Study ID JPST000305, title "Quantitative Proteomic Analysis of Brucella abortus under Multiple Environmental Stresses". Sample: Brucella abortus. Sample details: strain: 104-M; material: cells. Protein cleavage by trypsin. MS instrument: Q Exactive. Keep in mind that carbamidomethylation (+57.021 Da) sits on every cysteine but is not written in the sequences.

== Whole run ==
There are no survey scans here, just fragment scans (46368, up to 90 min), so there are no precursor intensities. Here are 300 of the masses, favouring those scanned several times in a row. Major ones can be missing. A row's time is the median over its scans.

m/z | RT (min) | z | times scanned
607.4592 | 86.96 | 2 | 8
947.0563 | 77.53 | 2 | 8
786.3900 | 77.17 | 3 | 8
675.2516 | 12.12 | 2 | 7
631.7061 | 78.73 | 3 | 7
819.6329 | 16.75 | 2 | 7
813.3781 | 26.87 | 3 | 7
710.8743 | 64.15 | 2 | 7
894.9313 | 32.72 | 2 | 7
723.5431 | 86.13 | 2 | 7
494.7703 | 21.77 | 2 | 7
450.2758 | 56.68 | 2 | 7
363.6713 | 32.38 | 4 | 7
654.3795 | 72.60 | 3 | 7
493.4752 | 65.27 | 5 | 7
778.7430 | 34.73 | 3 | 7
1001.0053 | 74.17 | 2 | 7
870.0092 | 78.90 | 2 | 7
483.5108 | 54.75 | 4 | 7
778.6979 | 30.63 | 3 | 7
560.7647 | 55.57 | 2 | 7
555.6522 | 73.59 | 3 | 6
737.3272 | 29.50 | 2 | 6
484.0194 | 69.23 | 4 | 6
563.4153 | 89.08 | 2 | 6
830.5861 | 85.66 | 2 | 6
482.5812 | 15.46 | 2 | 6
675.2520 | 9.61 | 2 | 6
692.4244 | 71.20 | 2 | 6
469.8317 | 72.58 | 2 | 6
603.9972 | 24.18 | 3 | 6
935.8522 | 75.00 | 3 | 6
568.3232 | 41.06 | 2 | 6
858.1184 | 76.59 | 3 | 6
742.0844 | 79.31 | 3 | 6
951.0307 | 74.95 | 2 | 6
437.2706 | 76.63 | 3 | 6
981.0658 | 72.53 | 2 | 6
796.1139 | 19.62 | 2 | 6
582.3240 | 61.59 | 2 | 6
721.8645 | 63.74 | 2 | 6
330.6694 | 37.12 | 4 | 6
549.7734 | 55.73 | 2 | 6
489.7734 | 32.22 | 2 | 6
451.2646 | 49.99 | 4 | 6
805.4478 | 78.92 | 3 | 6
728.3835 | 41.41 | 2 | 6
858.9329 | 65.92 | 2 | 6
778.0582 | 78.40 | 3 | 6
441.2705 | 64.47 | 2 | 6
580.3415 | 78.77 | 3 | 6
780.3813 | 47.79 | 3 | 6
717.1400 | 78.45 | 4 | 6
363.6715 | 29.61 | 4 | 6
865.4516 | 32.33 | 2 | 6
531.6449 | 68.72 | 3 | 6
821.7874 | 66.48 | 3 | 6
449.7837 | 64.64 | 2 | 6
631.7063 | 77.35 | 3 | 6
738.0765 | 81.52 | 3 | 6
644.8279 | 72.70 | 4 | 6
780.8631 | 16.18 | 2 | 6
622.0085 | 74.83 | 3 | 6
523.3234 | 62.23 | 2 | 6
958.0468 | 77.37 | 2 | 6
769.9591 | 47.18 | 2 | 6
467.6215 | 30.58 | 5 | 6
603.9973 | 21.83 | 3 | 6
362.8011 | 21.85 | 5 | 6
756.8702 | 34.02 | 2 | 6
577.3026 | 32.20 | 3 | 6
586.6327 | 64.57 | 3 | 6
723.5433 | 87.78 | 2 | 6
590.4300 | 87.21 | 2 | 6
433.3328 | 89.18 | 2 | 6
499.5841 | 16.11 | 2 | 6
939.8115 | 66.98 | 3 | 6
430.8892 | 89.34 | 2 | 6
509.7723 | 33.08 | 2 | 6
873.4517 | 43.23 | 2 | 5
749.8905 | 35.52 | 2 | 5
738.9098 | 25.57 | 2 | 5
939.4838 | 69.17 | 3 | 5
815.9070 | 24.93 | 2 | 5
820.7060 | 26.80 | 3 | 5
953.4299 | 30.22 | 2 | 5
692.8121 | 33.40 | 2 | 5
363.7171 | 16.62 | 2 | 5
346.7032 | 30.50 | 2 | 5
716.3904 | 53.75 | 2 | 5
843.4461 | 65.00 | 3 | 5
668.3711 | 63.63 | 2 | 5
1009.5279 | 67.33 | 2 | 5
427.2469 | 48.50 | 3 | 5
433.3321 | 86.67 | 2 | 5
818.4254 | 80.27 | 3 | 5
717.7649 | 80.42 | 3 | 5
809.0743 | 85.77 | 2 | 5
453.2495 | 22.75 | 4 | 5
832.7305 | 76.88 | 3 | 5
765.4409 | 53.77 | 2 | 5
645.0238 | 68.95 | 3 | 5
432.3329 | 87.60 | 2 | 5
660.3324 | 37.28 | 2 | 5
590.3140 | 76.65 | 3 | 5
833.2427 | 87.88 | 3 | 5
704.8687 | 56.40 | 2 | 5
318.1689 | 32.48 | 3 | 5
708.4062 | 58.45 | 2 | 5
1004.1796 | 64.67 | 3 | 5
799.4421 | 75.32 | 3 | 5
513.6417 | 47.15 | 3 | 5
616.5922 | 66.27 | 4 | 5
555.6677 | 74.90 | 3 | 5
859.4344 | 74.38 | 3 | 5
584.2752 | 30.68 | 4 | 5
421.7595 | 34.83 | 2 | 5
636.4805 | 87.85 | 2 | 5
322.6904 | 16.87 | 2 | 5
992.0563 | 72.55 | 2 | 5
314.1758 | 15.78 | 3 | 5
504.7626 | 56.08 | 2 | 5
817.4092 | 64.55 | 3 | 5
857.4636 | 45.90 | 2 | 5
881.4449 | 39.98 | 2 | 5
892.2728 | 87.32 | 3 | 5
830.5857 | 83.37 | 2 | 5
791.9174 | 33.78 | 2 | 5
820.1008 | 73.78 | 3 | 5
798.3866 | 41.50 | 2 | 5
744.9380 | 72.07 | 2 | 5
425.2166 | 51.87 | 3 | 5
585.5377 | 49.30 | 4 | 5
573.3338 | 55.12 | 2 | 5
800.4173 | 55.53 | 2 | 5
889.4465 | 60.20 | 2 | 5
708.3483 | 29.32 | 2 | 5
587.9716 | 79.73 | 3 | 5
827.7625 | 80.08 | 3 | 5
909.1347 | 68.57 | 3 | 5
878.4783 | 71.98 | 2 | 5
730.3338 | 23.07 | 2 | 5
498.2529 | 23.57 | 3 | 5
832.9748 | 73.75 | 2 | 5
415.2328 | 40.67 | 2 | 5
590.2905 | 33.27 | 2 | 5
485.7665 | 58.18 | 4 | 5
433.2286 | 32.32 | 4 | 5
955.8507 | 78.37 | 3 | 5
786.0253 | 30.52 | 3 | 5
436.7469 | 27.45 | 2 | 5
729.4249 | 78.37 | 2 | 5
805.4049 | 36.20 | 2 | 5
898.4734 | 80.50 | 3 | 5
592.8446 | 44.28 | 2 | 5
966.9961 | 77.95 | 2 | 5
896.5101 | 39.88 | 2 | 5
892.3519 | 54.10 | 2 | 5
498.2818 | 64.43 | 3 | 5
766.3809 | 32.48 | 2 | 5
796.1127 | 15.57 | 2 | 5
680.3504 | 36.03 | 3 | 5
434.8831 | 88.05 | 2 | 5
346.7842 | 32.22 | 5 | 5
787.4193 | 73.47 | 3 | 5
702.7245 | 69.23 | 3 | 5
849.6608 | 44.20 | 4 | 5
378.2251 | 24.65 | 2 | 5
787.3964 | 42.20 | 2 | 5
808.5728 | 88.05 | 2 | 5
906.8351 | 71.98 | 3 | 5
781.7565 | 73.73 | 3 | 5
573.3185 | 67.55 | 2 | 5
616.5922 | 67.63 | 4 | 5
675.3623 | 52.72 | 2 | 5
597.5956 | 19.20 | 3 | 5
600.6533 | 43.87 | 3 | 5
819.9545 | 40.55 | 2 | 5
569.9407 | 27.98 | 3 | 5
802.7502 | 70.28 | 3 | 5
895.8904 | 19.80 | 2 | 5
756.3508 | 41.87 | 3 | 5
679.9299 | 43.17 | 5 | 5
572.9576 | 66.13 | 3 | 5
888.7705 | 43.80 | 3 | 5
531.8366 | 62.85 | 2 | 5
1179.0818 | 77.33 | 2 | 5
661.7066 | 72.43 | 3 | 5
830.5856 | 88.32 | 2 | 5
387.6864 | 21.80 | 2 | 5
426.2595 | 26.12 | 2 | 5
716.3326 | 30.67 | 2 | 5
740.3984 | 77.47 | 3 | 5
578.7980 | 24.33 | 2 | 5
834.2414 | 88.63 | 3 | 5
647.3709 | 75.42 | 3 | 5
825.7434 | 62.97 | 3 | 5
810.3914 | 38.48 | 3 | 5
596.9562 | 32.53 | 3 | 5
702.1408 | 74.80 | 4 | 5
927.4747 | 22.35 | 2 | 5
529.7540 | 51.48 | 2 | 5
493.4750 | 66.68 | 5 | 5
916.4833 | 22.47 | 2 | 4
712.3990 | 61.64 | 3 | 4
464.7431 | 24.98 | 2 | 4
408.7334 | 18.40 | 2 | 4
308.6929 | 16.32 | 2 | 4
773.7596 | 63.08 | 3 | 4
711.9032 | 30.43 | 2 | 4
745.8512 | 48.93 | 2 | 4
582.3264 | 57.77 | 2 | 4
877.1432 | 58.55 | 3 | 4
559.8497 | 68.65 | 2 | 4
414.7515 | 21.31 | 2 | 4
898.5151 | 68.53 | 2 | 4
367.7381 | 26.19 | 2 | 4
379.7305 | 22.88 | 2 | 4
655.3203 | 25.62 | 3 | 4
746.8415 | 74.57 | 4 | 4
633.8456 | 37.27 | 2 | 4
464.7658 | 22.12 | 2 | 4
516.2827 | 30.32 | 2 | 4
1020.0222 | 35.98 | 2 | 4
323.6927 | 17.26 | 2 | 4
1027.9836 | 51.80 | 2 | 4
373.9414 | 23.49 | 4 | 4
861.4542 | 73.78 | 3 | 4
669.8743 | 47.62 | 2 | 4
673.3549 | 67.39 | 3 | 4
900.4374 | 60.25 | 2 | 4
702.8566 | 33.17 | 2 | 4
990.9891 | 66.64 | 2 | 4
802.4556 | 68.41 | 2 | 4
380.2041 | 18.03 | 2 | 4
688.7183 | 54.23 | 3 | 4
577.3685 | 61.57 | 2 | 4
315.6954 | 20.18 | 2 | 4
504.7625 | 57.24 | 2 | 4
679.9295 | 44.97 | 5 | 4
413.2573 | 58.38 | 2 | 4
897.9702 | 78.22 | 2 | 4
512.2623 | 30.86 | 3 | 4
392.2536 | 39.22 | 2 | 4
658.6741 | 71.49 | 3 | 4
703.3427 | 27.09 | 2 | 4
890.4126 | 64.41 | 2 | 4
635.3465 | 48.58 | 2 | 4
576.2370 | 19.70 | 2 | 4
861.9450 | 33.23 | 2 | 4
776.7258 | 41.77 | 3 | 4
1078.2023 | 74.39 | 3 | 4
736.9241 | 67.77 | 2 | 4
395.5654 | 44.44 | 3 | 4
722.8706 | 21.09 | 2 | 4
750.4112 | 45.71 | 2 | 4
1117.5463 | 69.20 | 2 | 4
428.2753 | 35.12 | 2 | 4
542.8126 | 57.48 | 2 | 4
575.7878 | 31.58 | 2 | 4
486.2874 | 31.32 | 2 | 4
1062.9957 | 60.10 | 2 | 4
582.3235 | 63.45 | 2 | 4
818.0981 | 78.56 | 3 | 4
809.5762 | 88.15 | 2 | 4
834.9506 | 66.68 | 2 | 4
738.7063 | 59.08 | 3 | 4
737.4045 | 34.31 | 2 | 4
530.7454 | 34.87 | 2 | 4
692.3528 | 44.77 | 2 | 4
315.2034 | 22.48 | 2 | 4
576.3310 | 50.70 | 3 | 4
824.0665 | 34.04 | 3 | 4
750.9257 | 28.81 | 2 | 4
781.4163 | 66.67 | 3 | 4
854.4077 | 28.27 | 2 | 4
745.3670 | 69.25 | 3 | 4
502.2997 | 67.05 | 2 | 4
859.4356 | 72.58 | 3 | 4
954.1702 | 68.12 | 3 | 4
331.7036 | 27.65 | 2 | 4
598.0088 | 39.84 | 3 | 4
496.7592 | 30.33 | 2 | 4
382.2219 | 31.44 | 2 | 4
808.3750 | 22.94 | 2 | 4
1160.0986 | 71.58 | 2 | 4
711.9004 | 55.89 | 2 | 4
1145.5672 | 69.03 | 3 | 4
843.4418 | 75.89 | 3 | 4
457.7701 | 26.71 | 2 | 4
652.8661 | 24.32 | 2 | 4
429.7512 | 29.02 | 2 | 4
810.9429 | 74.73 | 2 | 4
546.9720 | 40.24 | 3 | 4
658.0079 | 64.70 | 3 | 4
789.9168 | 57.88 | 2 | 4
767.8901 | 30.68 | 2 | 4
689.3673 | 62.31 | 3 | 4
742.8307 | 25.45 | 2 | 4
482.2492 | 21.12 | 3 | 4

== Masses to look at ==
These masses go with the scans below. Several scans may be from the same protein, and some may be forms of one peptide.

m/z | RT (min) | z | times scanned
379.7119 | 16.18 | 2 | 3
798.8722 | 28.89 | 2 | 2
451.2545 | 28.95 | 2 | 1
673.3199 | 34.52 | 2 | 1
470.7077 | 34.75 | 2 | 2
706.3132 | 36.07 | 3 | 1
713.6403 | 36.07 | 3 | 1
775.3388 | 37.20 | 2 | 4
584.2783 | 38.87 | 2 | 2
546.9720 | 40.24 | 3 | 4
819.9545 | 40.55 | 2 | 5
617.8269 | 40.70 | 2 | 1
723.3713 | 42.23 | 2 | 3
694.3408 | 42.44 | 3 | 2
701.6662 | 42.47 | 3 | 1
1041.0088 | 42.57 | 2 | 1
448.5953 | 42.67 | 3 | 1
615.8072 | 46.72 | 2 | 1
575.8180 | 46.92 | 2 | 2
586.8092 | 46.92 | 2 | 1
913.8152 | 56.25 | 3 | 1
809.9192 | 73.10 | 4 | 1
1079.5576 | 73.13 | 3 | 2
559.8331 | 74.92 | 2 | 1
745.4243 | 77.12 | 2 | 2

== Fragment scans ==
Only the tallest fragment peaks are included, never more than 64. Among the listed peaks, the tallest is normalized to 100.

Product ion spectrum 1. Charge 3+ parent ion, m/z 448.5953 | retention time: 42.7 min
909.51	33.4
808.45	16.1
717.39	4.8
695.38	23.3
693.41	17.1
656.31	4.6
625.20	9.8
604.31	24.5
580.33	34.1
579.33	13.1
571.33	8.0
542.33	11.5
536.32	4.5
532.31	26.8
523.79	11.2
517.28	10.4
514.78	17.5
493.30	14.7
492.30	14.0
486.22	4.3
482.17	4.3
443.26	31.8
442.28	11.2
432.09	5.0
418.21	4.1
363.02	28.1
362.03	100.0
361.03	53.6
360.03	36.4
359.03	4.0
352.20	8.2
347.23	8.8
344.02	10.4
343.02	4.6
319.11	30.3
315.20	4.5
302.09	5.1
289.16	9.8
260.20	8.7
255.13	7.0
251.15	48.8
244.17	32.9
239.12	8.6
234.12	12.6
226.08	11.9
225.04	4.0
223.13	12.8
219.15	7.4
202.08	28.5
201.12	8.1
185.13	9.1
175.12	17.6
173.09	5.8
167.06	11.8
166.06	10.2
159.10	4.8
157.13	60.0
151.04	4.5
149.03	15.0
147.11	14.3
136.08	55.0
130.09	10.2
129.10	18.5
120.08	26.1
Putative IDs:
1) AILHTLYGQSLK (prob. 0.99)
Peak assignments: 129.10 = y1-H2O, 130.09 = y1-NH3, 136.08 = imm(Y), 147.11 = y1, 185.13 = b2, 260.20 = y2, 347.23 = y3, 352.20 = LHT internal, 514.78 = y9-H2O++, 523.79 = y9++, 532.31 = y5, 536.32 = b5, 571.33 = y10-H2O++, 580.33 = y10++, 695.38 = y6, 909.51 = y8

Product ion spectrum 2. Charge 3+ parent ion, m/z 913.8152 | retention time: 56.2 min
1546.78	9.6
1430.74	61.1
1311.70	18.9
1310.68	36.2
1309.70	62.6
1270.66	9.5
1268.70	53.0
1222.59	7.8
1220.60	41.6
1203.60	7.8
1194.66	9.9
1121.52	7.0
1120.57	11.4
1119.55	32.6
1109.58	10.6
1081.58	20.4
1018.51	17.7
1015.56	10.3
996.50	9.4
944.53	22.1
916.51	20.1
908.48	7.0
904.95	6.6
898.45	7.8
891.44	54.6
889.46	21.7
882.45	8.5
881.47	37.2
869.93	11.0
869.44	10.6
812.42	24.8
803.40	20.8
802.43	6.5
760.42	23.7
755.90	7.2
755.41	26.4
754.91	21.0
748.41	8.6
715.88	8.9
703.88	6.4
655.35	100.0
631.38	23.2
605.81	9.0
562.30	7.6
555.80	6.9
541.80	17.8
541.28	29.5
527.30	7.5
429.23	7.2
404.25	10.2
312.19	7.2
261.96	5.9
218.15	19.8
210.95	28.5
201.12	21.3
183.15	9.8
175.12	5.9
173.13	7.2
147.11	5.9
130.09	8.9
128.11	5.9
Putative IDs:
1) VTLDYRPVHLDPLTTEEEGGISVAK (prob. 0.99)
Peak assignments: 130.09 = y1-NH3, 147.11 = y1, 173.13 = a2, 201.12 = b2, 218.15 = y2, 312.19 = PLT internal, 404.25 = y4, 429.23 = b4, 562.30 = PVHLD internal, 631.38 = y7, 655.35 = b11++, 703.88 = b12++, 715.88 = y14++, 748.41 = b6, 760.42 = y8, 802.43 = b14-NH3++, 889.46 = y9, 898.45 = y17++, 944.53 = b8, 1018.51 = y10, 1081.58 = b9, 1119.55 = y11, 1194.66 = b10, 1203.60 = b22-NH3++, 1220.60 = y12, 1309.70 = b11, 1430.74 = y14

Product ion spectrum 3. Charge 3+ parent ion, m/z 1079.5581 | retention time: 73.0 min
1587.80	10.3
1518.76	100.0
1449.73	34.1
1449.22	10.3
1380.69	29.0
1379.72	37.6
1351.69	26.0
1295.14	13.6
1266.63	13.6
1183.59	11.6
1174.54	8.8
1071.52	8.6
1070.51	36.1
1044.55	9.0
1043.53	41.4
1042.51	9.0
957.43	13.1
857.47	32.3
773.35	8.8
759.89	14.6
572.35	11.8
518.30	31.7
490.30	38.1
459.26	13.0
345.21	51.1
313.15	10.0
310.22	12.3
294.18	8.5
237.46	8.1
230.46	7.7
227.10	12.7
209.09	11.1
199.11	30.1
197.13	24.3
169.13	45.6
Putative IDs:
1) EPIPVLPTVHYNMGGIPTNYWGEVLNPTK (prob. 0.90)
Peak assignments: 169.13 = PV-CO internal, 197.13 = PV internal, 199.11 = a2, 209.09 = b2-H2O, 227.10 = b2, 310.22 = IPV internal, 313.15 = PTN internal, 345.21 = y3, 459.26 = y4, 518.30 = b5-H2O, 572.35 = y5, 759.89 = y13++, 857.47 = y8, 1380.69 = b25-H2O++, 1449.22 = y26++, 1518.76 = y13, 1587.80 = b15-H2O

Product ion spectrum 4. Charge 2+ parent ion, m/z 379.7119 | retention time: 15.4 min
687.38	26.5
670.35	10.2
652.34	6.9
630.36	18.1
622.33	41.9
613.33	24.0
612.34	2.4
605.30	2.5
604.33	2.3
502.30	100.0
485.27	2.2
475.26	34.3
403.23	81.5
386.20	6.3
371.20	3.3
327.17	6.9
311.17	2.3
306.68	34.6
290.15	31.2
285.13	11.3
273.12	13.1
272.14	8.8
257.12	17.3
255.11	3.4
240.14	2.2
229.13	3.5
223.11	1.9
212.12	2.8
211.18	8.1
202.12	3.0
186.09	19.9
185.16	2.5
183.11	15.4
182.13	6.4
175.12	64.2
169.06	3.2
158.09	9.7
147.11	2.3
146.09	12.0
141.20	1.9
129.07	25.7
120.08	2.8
Putative IDs:
1) AGQVIDR (prob. 0.99)
Peak assignments: 129.07 = b2, 175.12 = y1, 186.09 = GQ internal, 229.13 = a3, 257.12 = b3, 272.14 = y2-H2O, 273.12 = y2-NH3, 290.15 = y2, 306.68 = y5-H2O++, 371.20 = precursor-NH3++, 386.20 = y3-NH3, 403.23 = y3, 485.27 = y4-NH3, 502.30 = y4, 612.34 = y5-H2O, 613.33 = y5-NH3, 630.36 = y5, 670.35 = y6-NH3, 687.38 = y6

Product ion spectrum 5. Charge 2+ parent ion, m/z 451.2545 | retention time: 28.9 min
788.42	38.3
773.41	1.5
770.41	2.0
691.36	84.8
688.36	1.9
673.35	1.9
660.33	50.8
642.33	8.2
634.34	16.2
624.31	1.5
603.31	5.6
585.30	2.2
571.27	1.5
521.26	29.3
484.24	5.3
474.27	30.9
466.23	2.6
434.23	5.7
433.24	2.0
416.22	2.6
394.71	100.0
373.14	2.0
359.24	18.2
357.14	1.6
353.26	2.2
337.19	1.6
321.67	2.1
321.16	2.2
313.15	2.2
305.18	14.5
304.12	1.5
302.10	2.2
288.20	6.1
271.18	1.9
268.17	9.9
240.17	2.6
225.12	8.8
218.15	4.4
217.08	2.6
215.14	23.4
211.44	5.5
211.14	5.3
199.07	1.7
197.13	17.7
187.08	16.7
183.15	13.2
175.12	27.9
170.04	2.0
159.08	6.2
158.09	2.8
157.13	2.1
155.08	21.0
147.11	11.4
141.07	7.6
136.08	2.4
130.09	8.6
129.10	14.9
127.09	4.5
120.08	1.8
Putative IDs:
1) LPGISESAK (prob. 0.99)
Peak assignments: 127.09 = PG-CO internal, 130.09 = y1-NH3, 141.07 = SA-H2O internal, 147.11 = y1, 155.08 = PG internal, 159.08 = SA internal, 183.15 = a2, 199.07 = SE-H2O internal, 211.14 = b2, 217.08 = SE internal, 218.15 = y2, 240.17 = a3, 268.17 = b3, 304.12 = SES internal, 305.18 = y3, 394.71 = y8++, 416.22 = y4-H2O, 434.23 = y4, 484.24 = PGISE internal, 521.26 = y5, 571.27 = PGISES internal, 634.34 = y6, 673.35 = y7-H2O, 691.36 = y7, 770.41 = y8-H2O, 788.42 = y8
Probable second peptide in the scan: ELGEDAIR, 2+, precursor 451.73. Ions: 175.12 = y1, 288.20 = y2, 359.24 = y3, 474.27 = y4, 603.31 = y5, 660.33 = y6, 773.41 = y7

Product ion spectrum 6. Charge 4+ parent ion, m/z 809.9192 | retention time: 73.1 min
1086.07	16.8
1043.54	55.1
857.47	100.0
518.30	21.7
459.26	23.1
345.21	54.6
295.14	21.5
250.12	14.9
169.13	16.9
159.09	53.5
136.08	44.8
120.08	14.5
Same neutral mass as scan 3, in a different charge state and at about the same time. Recurring here: that scan's y3, y4 and y8.
Putative IDs:
1) EPIPVLPTVHYNMGGIPTNYWGEVLNPTK (prob. 0.60)
Peak assignments: 136.08 = imm(Y), 159.09 = imm(W), 345.21 = y3, 459.26 = y4, 518.30 = b5-H2O, 857.47 = y8, 1043.54 = y9

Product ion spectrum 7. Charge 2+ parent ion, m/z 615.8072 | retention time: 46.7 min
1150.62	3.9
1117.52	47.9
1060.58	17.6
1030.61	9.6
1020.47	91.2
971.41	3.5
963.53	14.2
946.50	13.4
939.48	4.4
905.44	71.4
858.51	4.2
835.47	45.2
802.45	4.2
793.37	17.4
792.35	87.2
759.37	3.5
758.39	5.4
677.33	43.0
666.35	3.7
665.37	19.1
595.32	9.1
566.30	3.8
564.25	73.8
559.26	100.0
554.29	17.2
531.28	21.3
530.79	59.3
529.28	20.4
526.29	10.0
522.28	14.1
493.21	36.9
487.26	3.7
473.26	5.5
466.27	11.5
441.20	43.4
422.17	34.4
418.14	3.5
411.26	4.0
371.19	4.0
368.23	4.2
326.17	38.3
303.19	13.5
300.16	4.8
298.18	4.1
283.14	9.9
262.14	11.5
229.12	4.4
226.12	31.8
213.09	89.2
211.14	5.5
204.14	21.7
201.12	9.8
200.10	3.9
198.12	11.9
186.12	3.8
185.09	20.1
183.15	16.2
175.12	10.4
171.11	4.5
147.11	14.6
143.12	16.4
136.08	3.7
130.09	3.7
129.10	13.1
Putative IDs:
1) IPDIDIAACDK (prob. 0.99)
Peak assignments: 129.10 = y1-H2O, 130.09 = y1-NH3, 147.11 = y1, 183.15 = a2, 185.09 = PD-CO internal, 201.12 = DI-CO internal, 211.14 = b2, 213.09 = PD internal, 229.12 = DI internal, 262.14 = y2, 298.18 = a3, 300.16 = DIA internal, 326.17 = b3, 371.19 = DIAA internal, 418.14 = AACD internal, 422.17 = y3, 441.20 = PDID internal, 493.21 = y4, 526.29 = a5, 554.29 = b5, 559.26 = y10++, 564.25 = y5, 677.33 = y6, 905.44 = y8, 1020.47 = y9, 1117.52 = y10

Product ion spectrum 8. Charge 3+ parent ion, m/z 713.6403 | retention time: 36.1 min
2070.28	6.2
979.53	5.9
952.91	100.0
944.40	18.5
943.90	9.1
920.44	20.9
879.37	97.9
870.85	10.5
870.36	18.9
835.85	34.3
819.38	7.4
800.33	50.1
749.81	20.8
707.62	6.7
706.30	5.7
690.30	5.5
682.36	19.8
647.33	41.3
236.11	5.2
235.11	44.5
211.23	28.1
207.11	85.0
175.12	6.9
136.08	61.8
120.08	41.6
Putative IDs: not identified

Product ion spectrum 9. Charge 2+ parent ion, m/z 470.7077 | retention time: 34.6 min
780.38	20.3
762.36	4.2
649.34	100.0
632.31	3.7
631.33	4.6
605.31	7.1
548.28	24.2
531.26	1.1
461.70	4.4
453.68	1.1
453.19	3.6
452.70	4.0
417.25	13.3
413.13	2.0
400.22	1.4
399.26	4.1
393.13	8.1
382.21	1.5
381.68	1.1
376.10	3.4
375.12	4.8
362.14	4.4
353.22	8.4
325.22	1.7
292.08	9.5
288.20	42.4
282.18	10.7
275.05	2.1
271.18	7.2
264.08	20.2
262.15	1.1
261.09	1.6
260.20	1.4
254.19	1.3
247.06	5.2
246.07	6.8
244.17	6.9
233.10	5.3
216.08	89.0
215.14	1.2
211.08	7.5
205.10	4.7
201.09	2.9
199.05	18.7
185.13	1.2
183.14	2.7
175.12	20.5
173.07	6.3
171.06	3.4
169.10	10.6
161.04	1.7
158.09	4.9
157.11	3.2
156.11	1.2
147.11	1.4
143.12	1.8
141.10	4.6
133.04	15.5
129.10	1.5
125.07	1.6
Putative IDs:
1) CMTMEIR (prob. 0.99)
Peak assignments: 133.04 = a1, 158.09 = y1-NH3, 175.12 = y1, 205.10 = MT-CO internal, 233.10 = MT internal, 261.09 = ME internal, 264.08 = a2, 271.18 = y2-NH3, 288.20 = y2, 292.08 = b2, 362.14 = TME internal, 375.12 = b3-H2O, 381.68 = y6-H2O++, 393.13 = b3, 400.22 = y3-NH3, 417.25 = y3, 461.70 = precursor-H2O++, 531.26 = y4-NH3, 548.28 = y4, 631.33 = y5-H2O, 632.31 = y5-NH3, 649.34 = y5, 762.36 = y6-H2O, 780.38 = y6

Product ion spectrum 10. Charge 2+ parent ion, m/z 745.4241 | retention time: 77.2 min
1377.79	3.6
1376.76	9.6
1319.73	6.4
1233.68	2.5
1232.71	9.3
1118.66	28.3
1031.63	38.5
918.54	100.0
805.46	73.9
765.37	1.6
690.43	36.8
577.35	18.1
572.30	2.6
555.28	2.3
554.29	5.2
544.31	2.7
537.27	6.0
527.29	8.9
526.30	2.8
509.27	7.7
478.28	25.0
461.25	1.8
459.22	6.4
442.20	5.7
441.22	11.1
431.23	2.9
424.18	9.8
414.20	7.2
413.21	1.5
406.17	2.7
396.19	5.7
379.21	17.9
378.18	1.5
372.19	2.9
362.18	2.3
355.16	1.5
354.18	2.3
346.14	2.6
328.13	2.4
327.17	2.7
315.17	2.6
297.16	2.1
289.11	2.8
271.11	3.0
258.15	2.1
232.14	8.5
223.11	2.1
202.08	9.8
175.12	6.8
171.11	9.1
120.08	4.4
Putative IDs:
1) LGSNSLIDLVVFGR (prob. 0.99)
Peak assignments: 120.08 = imm(F), 171.11 = b2, 175.12 = y1, 202.08 = SN internal, 232.14 = y2, 258.15 = b3, 271.11 = SNS-H2O internal, 289.11 = SNS internal, 297.16 = NSL-H2O internal, 315.17 = NSL internal, 346.14 = GSNS internal, 354.18 = b4-H2O, 355.16 = b4-NH3, 362.18 = y3-NH3, 372.19 = b4, 379.21 = y3, 431.23 = a5, 442.20 = b5-NH3, 459.22 = b5, 461.25 = y4-NH3, 478.28 = y4, 544.31 = a6, 554.29 = b6-H2O, 555.28 = b6-NH3, 572.30 = b6, 577.35 = y5, 690.43 = y6, 805.46 = y7, 918.54 = y8, 1031.63 = y9, 1118.66 = y10, 1232.71 = y11, 1319.73 = y12, 1376.76 = y13

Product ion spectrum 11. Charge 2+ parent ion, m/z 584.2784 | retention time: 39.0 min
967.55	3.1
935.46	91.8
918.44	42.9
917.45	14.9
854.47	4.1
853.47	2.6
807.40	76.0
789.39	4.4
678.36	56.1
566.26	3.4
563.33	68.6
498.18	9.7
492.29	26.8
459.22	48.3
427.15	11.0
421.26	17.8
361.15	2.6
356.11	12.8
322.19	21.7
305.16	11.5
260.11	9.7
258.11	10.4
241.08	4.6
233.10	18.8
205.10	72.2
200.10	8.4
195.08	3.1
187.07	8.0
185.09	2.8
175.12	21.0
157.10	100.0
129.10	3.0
Putative IDs:
1) TMQEDAAVFR (prob. 0.99)
Peak assignments: 175.12 = y1, 187.07 = DA internal, 205.10 = a2, 233.10 = b2, 258.11 = QE internal, 260.11 = MQ internal, 305.16 = y2-NH3, 322.19 = y2, 361.15 = b3, 421.26 = y3, 459.22 = y8-H2O++, 492.29 = y4, 563.33 = y5, 678.36 = y6, 789.39 = y7-H2O, 807.40 = y7, 917.45 = y8-H2O, 918.44 = y8-NH3, 935.46 = y8

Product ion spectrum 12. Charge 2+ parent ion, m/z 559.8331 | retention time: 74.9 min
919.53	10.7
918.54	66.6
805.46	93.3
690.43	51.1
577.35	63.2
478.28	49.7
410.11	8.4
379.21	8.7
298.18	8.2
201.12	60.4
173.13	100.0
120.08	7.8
Relative to scan 10, the neutral mass is about 371.18 Da lighter. Shared peaks include that scan's y3, y4, y5, y6, y7 and y8. Moved by the same mass: scan 10's b6 to 201.12 (b2 here).
Putative IDs:
1) SLIDLVVFGR (prob. 0.99)
Peak assignments: 120.08 = imm(F), 173.13 = a2, 201.12 = b2, 379.21 = y3, 478.28 = y4, 577.35 = y5, 690.43 = y6, 805.46 = y7, 918.54 = y8

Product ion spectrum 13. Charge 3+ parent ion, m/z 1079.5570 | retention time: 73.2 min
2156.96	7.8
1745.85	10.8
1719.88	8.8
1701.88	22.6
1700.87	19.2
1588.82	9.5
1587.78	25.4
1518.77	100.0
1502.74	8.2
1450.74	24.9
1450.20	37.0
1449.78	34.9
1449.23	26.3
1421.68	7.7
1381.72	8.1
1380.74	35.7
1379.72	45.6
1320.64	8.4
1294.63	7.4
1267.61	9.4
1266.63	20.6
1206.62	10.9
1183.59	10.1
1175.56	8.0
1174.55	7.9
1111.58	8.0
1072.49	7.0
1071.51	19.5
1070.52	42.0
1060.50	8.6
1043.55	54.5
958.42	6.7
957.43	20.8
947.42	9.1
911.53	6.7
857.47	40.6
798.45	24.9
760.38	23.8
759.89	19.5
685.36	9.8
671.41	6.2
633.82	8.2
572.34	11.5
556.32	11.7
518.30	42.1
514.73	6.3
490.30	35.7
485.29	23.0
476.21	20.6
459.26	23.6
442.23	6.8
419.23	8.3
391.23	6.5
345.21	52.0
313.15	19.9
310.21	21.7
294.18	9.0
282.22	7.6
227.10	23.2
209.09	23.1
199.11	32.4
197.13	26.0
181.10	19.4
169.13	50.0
Same precursor as scan 3 and at about the same time. Recurring here: scan 3's b2, y3, y4, y5, y8, y13, y13++ and y26++.
Putative IDs:
1) EPIPVLPTVHYNMGGIPTNYWGEVLNPTK (prob. 0.99)
Peak assignments: 169.13 = PV-CO internal, 197.13 = PV internal, 199.11 = a2, 209.09 = b2-H2O, 227.10 = b2, 310.21 = IPV internal, 313.15 = PTN internal, 345.21 = y3, 419.23 = b4-H2O, 442.23 = y4-NH3, 459.26 = y4, 476.21 = PTNY internal, 518.30 = b5-H2O, 572.34 = y5, 671.41 = y6, 759.89 = y13++, 760.38 = y13++ isotope, 857.47 = y8, 1043.55 = y9, 1206.62 = y10, 1294.63 = y23++, 1320.64 = y11, 1421.68 = y12, 1449.23 = y26++, 1518.77 = y13, 1587.78 = b15-H2O, 1700.87 = b16-H2O, 1701.88 = b16-NH3, 1745.85 = y16

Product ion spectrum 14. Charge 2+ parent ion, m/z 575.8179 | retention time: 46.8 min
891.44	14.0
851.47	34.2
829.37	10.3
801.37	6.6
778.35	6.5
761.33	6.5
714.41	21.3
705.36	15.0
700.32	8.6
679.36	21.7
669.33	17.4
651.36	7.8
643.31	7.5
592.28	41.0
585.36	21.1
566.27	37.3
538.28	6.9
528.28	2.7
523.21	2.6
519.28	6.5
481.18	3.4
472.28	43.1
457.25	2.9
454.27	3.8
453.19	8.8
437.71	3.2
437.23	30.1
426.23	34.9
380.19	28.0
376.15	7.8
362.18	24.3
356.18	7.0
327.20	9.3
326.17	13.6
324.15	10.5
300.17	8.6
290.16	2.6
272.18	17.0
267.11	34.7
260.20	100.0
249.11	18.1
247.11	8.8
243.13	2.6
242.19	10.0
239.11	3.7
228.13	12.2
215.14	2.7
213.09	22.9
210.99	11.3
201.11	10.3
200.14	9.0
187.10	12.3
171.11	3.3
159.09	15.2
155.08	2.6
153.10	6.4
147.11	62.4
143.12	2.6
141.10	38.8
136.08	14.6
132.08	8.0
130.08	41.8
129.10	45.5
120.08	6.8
Putative IDs:
1) LWHELPDIK (prob. 0.99)
Peak assignments: 129.10 = y1-H2O, 147.11 = y1, 159.09 = imm(W), 213.09 = PD internal, 215.14 = EL-CO internal, 239.11 = HE-CO internal, 242.19 = y2-H2O, 243.13 = EL internal, 260.20 = y2, 267.11 = HE internal, 272.18 = a2, 300.17 = b2, 324.15 = WH internal, 326.17 = LPD internal, 362.18 = HEL-H2O internal, 380.19 = HEL internal, 426.23 = y7++, 437.23 = b3, 453.19 = WHE internal, 454.27 = y4-H2O, 472.28 = y4, 519.28 = y8++, 538.28 = a4, 566.27 = b4, 585.36 = y5, 651.36 = a5, 679.36 = b5, 714.41 = y6, 851.47 = y7, 891.44 = b7

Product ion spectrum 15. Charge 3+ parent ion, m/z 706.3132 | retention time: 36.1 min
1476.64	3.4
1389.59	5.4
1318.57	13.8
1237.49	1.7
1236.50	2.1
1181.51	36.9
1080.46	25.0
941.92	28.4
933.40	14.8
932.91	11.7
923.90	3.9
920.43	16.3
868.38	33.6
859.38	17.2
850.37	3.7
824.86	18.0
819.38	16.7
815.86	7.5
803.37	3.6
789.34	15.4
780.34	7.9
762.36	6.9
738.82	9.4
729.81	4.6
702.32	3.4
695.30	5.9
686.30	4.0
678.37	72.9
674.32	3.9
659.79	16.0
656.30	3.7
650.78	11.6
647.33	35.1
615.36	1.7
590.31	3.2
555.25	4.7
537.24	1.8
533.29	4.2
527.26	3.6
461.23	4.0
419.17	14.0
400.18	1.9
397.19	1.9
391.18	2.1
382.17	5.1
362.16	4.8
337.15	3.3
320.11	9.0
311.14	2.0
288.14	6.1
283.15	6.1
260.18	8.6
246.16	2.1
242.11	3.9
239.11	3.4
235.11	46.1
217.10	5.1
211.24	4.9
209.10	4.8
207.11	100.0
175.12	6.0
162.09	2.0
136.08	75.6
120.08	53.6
Putative IDs:
1) AYFSATSAHTCTGDGGGMVAR (prob. 0.99)
Peak assignments: 120.08 = imm(F), 136.08 = imm(Y), 175.12 = y1, 207.11 = a2, 209.10 = AH internal, 217.10 = b2-H2O, 235.11 = b2, 239.11 = HT internal, 246.16 = y2, 283.15 = YF-CO internal, 288.14 = GMV internal, 311.14 = YF internal, 382.17 = b3, 397.19 = TSAH internal, 533.29 = y5, 590.31 = y6, 647.33 = y7, 650.78 = y13-H2O++, 659.79 = y13++, 686.30 = y14-H2O++, 695.30 = y14++, 729.81 = y15-H2O++, 738.82 = y15++, 762.36 = y8, 780.34 = y16-H2O++, 789.34 = y16++, 815.86 = y17-H2O++, 819.38 = y9, 824.86 = y17++, 859.38 = y18-H2O++, 868.38 = y18++, 920.43 = y10, 932.91 = y19-H2O++, 933.40 = y19-NH3++, 941.92 = y19++, 1080.46 = y11, 1181.51 = y12, 1318.57 = y13, 1389.59 = y14, 1476.64 = y15

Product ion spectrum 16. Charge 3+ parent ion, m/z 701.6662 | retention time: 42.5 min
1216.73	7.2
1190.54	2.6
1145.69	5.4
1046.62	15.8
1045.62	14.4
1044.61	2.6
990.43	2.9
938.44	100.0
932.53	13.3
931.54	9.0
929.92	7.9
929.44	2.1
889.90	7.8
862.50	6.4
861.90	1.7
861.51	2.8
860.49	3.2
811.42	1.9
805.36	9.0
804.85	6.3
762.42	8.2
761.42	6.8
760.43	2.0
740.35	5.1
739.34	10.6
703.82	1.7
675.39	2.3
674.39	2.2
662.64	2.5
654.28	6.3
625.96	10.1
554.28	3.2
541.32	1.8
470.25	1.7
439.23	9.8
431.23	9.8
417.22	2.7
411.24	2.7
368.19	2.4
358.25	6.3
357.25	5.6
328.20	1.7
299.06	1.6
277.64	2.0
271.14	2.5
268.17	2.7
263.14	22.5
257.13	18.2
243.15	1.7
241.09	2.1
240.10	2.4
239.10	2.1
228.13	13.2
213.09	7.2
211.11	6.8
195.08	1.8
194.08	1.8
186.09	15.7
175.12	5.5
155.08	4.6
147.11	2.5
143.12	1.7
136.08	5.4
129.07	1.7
Putative IDs:
1) VQPGLMAVGEAGCASVHGANR + a sodium ion in place of a proton (+21.982 Da) (site open) (prob. 0.90)
Peak assignments: 175.12 = y1, 211.11 = b2-NH3, 228.13 = b2, 268.17 = PGL internal, 277.64 = y5++, 417.22 = y4, 470.25 = PGLMA internal, 554.28 = y5, 625.96 = y19+++, 654.28 = y13++, 703.82 = y14++, 739.34 = y15++, 804.85 = y16++, 805.36 = y16++ isotope, 811.42 = y8, 889.90 = y18++, 929.92 = y19-NH3++, 938.44 = y19++

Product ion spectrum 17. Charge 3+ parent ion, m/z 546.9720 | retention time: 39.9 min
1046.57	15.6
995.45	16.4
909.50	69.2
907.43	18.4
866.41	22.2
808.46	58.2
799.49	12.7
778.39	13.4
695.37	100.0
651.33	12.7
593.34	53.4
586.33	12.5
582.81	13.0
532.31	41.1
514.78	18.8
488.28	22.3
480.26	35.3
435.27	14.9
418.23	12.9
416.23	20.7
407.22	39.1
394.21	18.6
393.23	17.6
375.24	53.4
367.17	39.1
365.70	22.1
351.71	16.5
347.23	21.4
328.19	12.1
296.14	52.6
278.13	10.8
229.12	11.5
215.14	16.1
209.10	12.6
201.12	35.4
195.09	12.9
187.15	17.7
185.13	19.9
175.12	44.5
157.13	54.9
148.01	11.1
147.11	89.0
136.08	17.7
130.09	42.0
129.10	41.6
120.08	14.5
Compared with scan 1, the neutral mass is about 295.13 Da heavier. Recurring here: scan 1's y1, y3, y5, y6 and y8. Moved by the same mass: scan 1's b2 to 480.26 (b5 here).
Putative IDs:
1) TGHAILHTLYGQSLK (prob. 0.99)
Peak assignments: 129.10 = y1-H2O, 130.09 = y1-NH3, 136.08 = imm(Y), 147.11 = y1, 157.13 = AI-CO internal, 185.13 = AI internal, 187.15 = TL-CO internal, 195.09 = GH internal, 201.12 = SL internal, 209.10 = HA internal, 215.14 = TL internal, 278.13 = b3-H2O, 296.14 = b3, 347.23 = y3, 365.70 = b7++, 367.17 = b4, 407.22 = b8-H2O++, 416.23 = b8++, 435.27 = HAIL internal, 480.26 = b5, 514.78 = y9-H2O++, 532.31 = y5, 582.81 = b11++, 593.34 = b6, 695.37 = y6, 808.46 = y7, 909.50 = y8, 1046.57 = y9

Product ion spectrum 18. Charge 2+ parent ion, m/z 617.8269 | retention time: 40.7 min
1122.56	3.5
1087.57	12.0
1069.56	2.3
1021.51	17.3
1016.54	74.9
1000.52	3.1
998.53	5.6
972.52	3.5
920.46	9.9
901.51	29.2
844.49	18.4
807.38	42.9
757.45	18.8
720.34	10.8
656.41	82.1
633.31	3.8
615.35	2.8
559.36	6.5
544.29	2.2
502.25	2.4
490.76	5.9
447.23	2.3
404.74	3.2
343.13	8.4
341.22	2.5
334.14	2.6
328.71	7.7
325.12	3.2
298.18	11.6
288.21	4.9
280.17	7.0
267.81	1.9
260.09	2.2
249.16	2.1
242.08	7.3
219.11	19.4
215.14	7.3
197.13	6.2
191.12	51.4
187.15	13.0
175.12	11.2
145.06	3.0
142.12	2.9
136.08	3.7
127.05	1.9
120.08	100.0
Putative IDs:
1) FAN(deam)GSTPTAVLR (prob. 0.99)
Peak assignments: 120.08 = imm(F), 127.05 = GS-H2O internal, 145.06 = GS internal, 175.12 = y1, 191.12 = a2, 219.11 = b2, 242.08 = N(deam)GS-H2O internal, 260.09 = N(deam)GS internal, 288.21 = y2, 328.71 = y6++, 334.14 = b3, 544.29 = y11++, 559.36 = y5, 656.41 = y6, 757.45 = y7, 844.49 = y8, 901.51 = y9, 998.53 = y10-H2O, 1016.54 = y10, 1069.56 = y11-H2O, 1087.57 = y11

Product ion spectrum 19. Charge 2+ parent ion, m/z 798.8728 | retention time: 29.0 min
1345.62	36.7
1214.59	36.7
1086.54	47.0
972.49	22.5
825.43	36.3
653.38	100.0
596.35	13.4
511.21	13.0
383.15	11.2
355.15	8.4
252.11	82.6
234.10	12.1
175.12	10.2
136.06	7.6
Putative IDs:
1) GGHMQNFGDGPPVQR (prob. 0.99)
Peak assignments: 175.12 = y1, 234.10 = b3-H2O, 252.11 = b3, 355.15 = a4, 383.15 = b4, 511.21 = b5, 596.35 = y5, 653.38 = y6, 825.43 = y8, 972.49 = y9, 1086.54 = y10, 1214.59 = y11, 1345.62 = y12

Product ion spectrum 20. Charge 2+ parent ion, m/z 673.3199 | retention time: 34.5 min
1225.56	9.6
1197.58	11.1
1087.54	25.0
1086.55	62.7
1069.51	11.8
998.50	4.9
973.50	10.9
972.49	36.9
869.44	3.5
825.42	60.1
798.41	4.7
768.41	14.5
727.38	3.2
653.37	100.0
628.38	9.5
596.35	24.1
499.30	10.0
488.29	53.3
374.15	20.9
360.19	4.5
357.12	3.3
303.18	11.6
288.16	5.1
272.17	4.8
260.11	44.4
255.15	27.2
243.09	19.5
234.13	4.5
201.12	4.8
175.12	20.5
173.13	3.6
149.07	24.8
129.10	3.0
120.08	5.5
Against scan 19, this peptide measures about 251.11 Da lighter. Recurring here: that scan's y1, y5, y6, y8, y9 and y10. Shifted by that mass: scan 19's b5 to 260.11 (b2 here).
Putative IDs:
1) MQNFGDGPPVQR (prob. 0.99)
Peak assignments: 120.08 = imm(F), 175.12 = y1, 260.11 = b2, 303.18 = y2, 357.12 = b3-NH3, 374.15 = b3, 499.30 = y4, 596.35 = y5, 653.37 = y6, 768.41 = y7, 825.42 = y8, 972.49 = y9, 1069.51 = y10-NH3, 1086.55 = y10, 1197.58 = y11-NH3

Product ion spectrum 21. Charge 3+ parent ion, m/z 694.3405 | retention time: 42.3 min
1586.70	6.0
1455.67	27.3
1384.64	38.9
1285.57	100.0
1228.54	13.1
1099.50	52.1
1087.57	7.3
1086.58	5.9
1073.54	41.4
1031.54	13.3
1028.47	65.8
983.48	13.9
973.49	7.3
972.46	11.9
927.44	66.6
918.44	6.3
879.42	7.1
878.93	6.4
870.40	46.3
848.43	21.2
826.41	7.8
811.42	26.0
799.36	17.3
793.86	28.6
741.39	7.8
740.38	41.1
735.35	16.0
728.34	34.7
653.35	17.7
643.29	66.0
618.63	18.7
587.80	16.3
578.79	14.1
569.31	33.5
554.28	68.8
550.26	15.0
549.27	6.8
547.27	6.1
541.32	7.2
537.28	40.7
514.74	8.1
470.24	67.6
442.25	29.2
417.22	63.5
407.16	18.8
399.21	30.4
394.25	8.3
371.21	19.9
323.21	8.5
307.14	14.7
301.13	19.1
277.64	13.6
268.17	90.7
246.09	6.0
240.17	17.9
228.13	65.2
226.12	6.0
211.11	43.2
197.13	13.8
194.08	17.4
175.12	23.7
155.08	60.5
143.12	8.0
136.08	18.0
Against scan 16, the neutral mass is about 21.98 Da lighter. Shared peaks include scan 16's b2, y1, y4, y5, y5++ and y8. Moved by the same mass, divided by the ion's charge: that scan's y13++ to 643.29, y15++ to 728.34, y16++ to 793.86, y19++ to 927.44, y19+++ to 618.63.
Putative IDs:
1) VQPGLMAVGEAGCASVHGANR (prob. 0.99)
Peak assignments: 155.08 = PG internal, 175.12 = y1, 211.11 = b2-NH3, 226.12 = QP internal, 228.13 = b2, 268.17 = PGL internal, 277.64 = y5++, 399.21 = y4-H2O, 417.22 = y4, 470.24 = PGLMA internal, 514.74 = y10++, 550.26 = y11++, 554.28 = y5, 569.31 = PGLMAV internal, 618.63 = y19+++, 643.29 = y13++, 653.35 = y6, 728.34 = y15++, 740.38 = y7, 793.86 = y16++, 811.42 = y8, 870.40 = y18-NH3++, 918.44 = y19-H2O++, 927.44 = y19++, 1028.47 = y10, 1099.50 = y11, 1228.54 = y12, 1285.57 = y13, 1384.64 = y14, 1455.67 = y15, 1586.70 = y16
Probable second peptide in the scan: YDQIASYEICK, 2+, precursor 695.32. Ions: 307.14 = y2, 407.16 = b3, 549.27 = y4, 799.36 = y6, 983.48 = y8

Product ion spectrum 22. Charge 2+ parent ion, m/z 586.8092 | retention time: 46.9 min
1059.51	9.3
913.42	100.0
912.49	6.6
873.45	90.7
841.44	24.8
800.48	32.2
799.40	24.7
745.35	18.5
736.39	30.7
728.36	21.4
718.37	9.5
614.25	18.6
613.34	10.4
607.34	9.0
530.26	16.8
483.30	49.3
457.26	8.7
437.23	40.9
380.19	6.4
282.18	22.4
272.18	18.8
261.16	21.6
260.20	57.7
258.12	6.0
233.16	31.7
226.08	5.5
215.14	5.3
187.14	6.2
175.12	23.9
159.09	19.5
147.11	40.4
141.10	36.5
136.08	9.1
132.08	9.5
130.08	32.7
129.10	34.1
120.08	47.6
Relative to scan 14, the neutral mass is about 21.98 Da heavier. The peaks in common include scan 14's b3, y1 and y2. Moved by the same mass, divided by the ion's charge: scan 14's b7 to 913.42, y5 to 607.34, y6 to 736.39, y7 to 873.45, y8++ to 530.26.
Putative IDs:
1) LWHELPDIK plus a sodium ion in place of a proton (+21.982 Da), site not determined (prob. 0.90)
Peak assignments: 129.10 = y1-H2O, 147.11 = y1, 159.09 = imm(W), 260.20 = y2, 272.18 = a2, 380.19 = HEL internal, 437.23 = b3, 530.26 = y8++, 607.34 = y5, 718.37 = y6-H2O, 736.39 = y6, 873.45 = y7, 913.42 = b7, 1059.51 = y8

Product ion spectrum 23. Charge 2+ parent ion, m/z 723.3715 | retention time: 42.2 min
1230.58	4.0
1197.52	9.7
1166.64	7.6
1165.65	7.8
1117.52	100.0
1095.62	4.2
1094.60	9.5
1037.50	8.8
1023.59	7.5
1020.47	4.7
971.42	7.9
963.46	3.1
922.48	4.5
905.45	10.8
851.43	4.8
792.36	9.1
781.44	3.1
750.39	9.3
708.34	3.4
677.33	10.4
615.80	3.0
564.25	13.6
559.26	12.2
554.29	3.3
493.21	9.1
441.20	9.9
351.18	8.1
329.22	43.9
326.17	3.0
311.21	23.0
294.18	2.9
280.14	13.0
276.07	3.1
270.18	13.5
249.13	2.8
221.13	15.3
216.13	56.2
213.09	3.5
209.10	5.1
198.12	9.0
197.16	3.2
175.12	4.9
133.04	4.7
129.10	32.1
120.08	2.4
Compared with scan 7, the neutral mass is about 215.13 Da heavier. Recurring here: scan 7's y4, y5, y6, y8, y9, y10 and y10++.
Putative IDs:
1) SKIPDIDIAACDK (prob. 0.99)
Peak assignments: 129.10 = y1-H2O, 133.04 = imm(C(cam)), 198.12 = b2-H2O, 213.09 = PD internal, 216.13 = b2, 276.07 = CD internal, 311.21 = b3-H2O, 326.17 = IPD internal, 329.22 = b3, 441.20 = PDID internal, 493.21 = y4, 559.26 = y10++, 564.25 = y5, 615.80 = y11++, 677.33 = y6, 792.36 = y7, 905.45 = y8, 1020.47 = y9, 1117.52 = y10

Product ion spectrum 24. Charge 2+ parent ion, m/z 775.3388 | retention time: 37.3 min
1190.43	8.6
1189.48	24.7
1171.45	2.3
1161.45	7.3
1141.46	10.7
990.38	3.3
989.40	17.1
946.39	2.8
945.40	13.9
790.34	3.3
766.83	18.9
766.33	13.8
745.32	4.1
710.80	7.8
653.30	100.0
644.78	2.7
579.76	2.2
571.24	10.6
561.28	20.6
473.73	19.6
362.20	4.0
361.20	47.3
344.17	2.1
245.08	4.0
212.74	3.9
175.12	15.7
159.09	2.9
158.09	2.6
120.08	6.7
Putative IDs:
1) EDFPDRNDAEWR (prob. 0.99)
Peak assignments: 120.08 = imm(F), 158.09 = y1-NH3, 159.09 = imm(W), 175.12 = y1, 245.08 = b2, 344.17 = y2-NH3, 361.20 = y2, 473.73 = y7++, 561.28 = y4, 653.30 = y10++, 766.33 = precursor-H2O++, 766.83 = precursor-NH3++, 790.34 = y6, 989.40 = b8, 1189.48 = b10

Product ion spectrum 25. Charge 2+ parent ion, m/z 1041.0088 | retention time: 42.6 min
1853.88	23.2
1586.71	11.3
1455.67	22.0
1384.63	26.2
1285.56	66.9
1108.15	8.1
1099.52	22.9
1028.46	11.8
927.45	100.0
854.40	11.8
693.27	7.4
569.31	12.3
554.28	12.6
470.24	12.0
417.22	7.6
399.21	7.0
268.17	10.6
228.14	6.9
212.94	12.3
Same neutral mass as scan 21, at another charge and at about the same time. Recurring here: that scan's y5, y10, y11, y13, y14, y15, y16 and y19++.
Putative IDs:
1) VQPGLMAVGEAGCASVHGANR (prob. 0.90)
Peak assignments: 228.14 = b2, 268.17 = PGL internal, 399.21 = y4-H2O, 417.22 = y4, 470.24 = PGLMA internal, 554.28 = y5, 569.31 = PGLMAV internal, 927.45 = y19++, 1028.46 = y10, 1099.52 = y11, 1285.56 = y13, 1384.63 = y14, 1455.67 = y15, 1586.71 = y16, 1853.88 = y19

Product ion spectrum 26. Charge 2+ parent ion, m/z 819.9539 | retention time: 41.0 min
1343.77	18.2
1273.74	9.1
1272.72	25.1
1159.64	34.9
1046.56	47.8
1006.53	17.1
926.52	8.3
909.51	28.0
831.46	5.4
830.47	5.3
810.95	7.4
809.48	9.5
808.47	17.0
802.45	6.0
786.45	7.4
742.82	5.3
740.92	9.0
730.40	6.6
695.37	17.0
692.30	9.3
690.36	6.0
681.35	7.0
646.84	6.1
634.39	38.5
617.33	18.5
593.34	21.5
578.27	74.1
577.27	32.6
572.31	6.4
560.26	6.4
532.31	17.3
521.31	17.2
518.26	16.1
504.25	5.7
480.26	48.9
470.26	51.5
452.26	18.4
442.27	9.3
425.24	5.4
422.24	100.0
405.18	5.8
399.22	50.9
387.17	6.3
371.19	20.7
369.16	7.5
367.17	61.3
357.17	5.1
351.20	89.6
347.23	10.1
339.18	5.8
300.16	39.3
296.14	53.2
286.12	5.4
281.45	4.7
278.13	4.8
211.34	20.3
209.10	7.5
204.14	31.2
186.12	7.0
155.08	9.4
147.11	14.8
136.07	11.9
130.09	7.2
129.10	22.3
Same neutral mass as scan 17, in a different charge state. Shared peaks include that scan's b6, y1, y3, y5, y6, y7, y8 and y9.
Putative IDs:
1) TGHAILHTLYGQSLK (prob. 0.99)
Peak assignments: 129.10 = y1-H2O, 130.09 = y1-NH3, 147.11 = y1, 278.13 = b3-H2O, 296.14 = b3, 339.18 = a4, 347.23 = y3, 367.17 = b4, 452.26 = a5, 480.26 = b5, 532.31 = y5, 593.34 = b6, 646.84 = b12++, 681.35 = b13-H2O++, 690.36 = b13++, 695.37 = y6, 730.40 = b7, 740.92 = y13++, 808.47 = y7, 810.95 = precursor-H2O++, 831.46 = b8, 909.51 = y8, 926.52 = b9-H2O, 1046.56 = y9, 1159.64 = y10, 1272.72 = y11, 1343.77 = y12

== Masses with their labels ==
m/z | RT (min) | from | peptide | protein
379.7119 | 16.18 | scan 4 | AGQVIDR | sdhA
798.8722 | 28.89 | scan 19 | GGHMQNFGDGPPVQR | sdhA
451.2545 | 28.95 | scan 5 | LPGISESAK | sdhA
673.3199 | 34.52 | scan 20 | MQNFGDGPPVQR | sdhA
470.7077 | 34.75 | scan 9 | CMTMEIR | sdhA
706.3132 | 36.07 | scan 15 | AYFSATSAHTCTGDGGGMVAR | sdhA
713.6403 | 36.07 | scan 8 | unknown | -
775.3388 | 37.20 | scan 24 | EDFPDRNDAEWR | sdhA
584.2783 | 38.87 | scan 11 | TMQEDAAVFR | sdhA
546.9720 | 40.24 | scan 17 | TGHAILHTLYGQSLK | sdhA
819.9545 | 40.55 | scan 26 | TGHAILHTLYGQSLK | sdhA
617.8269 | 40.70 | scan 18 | FAN(deam)GSTPTAVLR | sdhA
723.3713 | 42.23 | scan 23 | SKIPDIDIAACDK | sdhA
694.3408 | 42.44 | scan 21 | VQPGLMAVGEAGCASVHGANR | sdhA
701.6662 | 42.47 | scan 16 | VQPGLMAVGEAGCASVHGANR with a sodium ion in place of a proton (+21.982 Da); the site is not settled | sdhA
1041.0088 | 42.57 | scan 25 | VQPGLMAVGEAGCASVHGANR | sdhA
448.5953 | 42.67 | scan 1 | AILHTLYGQSLK | sdhA
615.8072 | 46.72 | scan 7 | IPDIDIAACDK | sdhA
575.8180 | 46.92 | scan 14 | LWHELPDIK | sdhA
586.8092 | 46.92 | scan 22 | LWHELPDIK and a sodium ion in place of a proton (+21.982 Da), position not fixed by the fragments | sdhA
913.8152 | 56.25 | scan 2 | VTLDYRPVHLDPLTTEEEGGISVAK | sdhA
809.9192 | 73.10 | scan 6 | EPIPVLPTVHYNMGGIPTNYWGEVLNPTK (uncertain) | sdhA, if the peptide is right
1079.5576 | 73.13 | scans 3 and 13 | EPIPVLPTVHYNMGGIPTNYWGEVLNPTK | sdhA
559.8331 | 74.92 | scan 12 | SLIDLVVFGR | sdhA
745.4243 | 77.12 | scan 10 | LGSNSLIDLVVFGR | sdhA

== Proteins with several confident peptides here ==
- Scans 1, 2, 3, 4, 5, 7, 9, 10, 11, 12, 13, 14, 15, 16, 17, 18, 19, 20, 21, 22, 23, 24, 25 and 26: 19 peptides of Succinate dehydrogenase flavoprotein subunit (sdhA, Q57AZ4). These scans cover residues 135-149, 157-171, 223-243, 307-313, 341-349, 359-387, 393-427, 433-439, 441-453, 463-474, 480-489, 504-512, 557-568 and 581-605 of its 613 residues. Scan 6 may belong here too.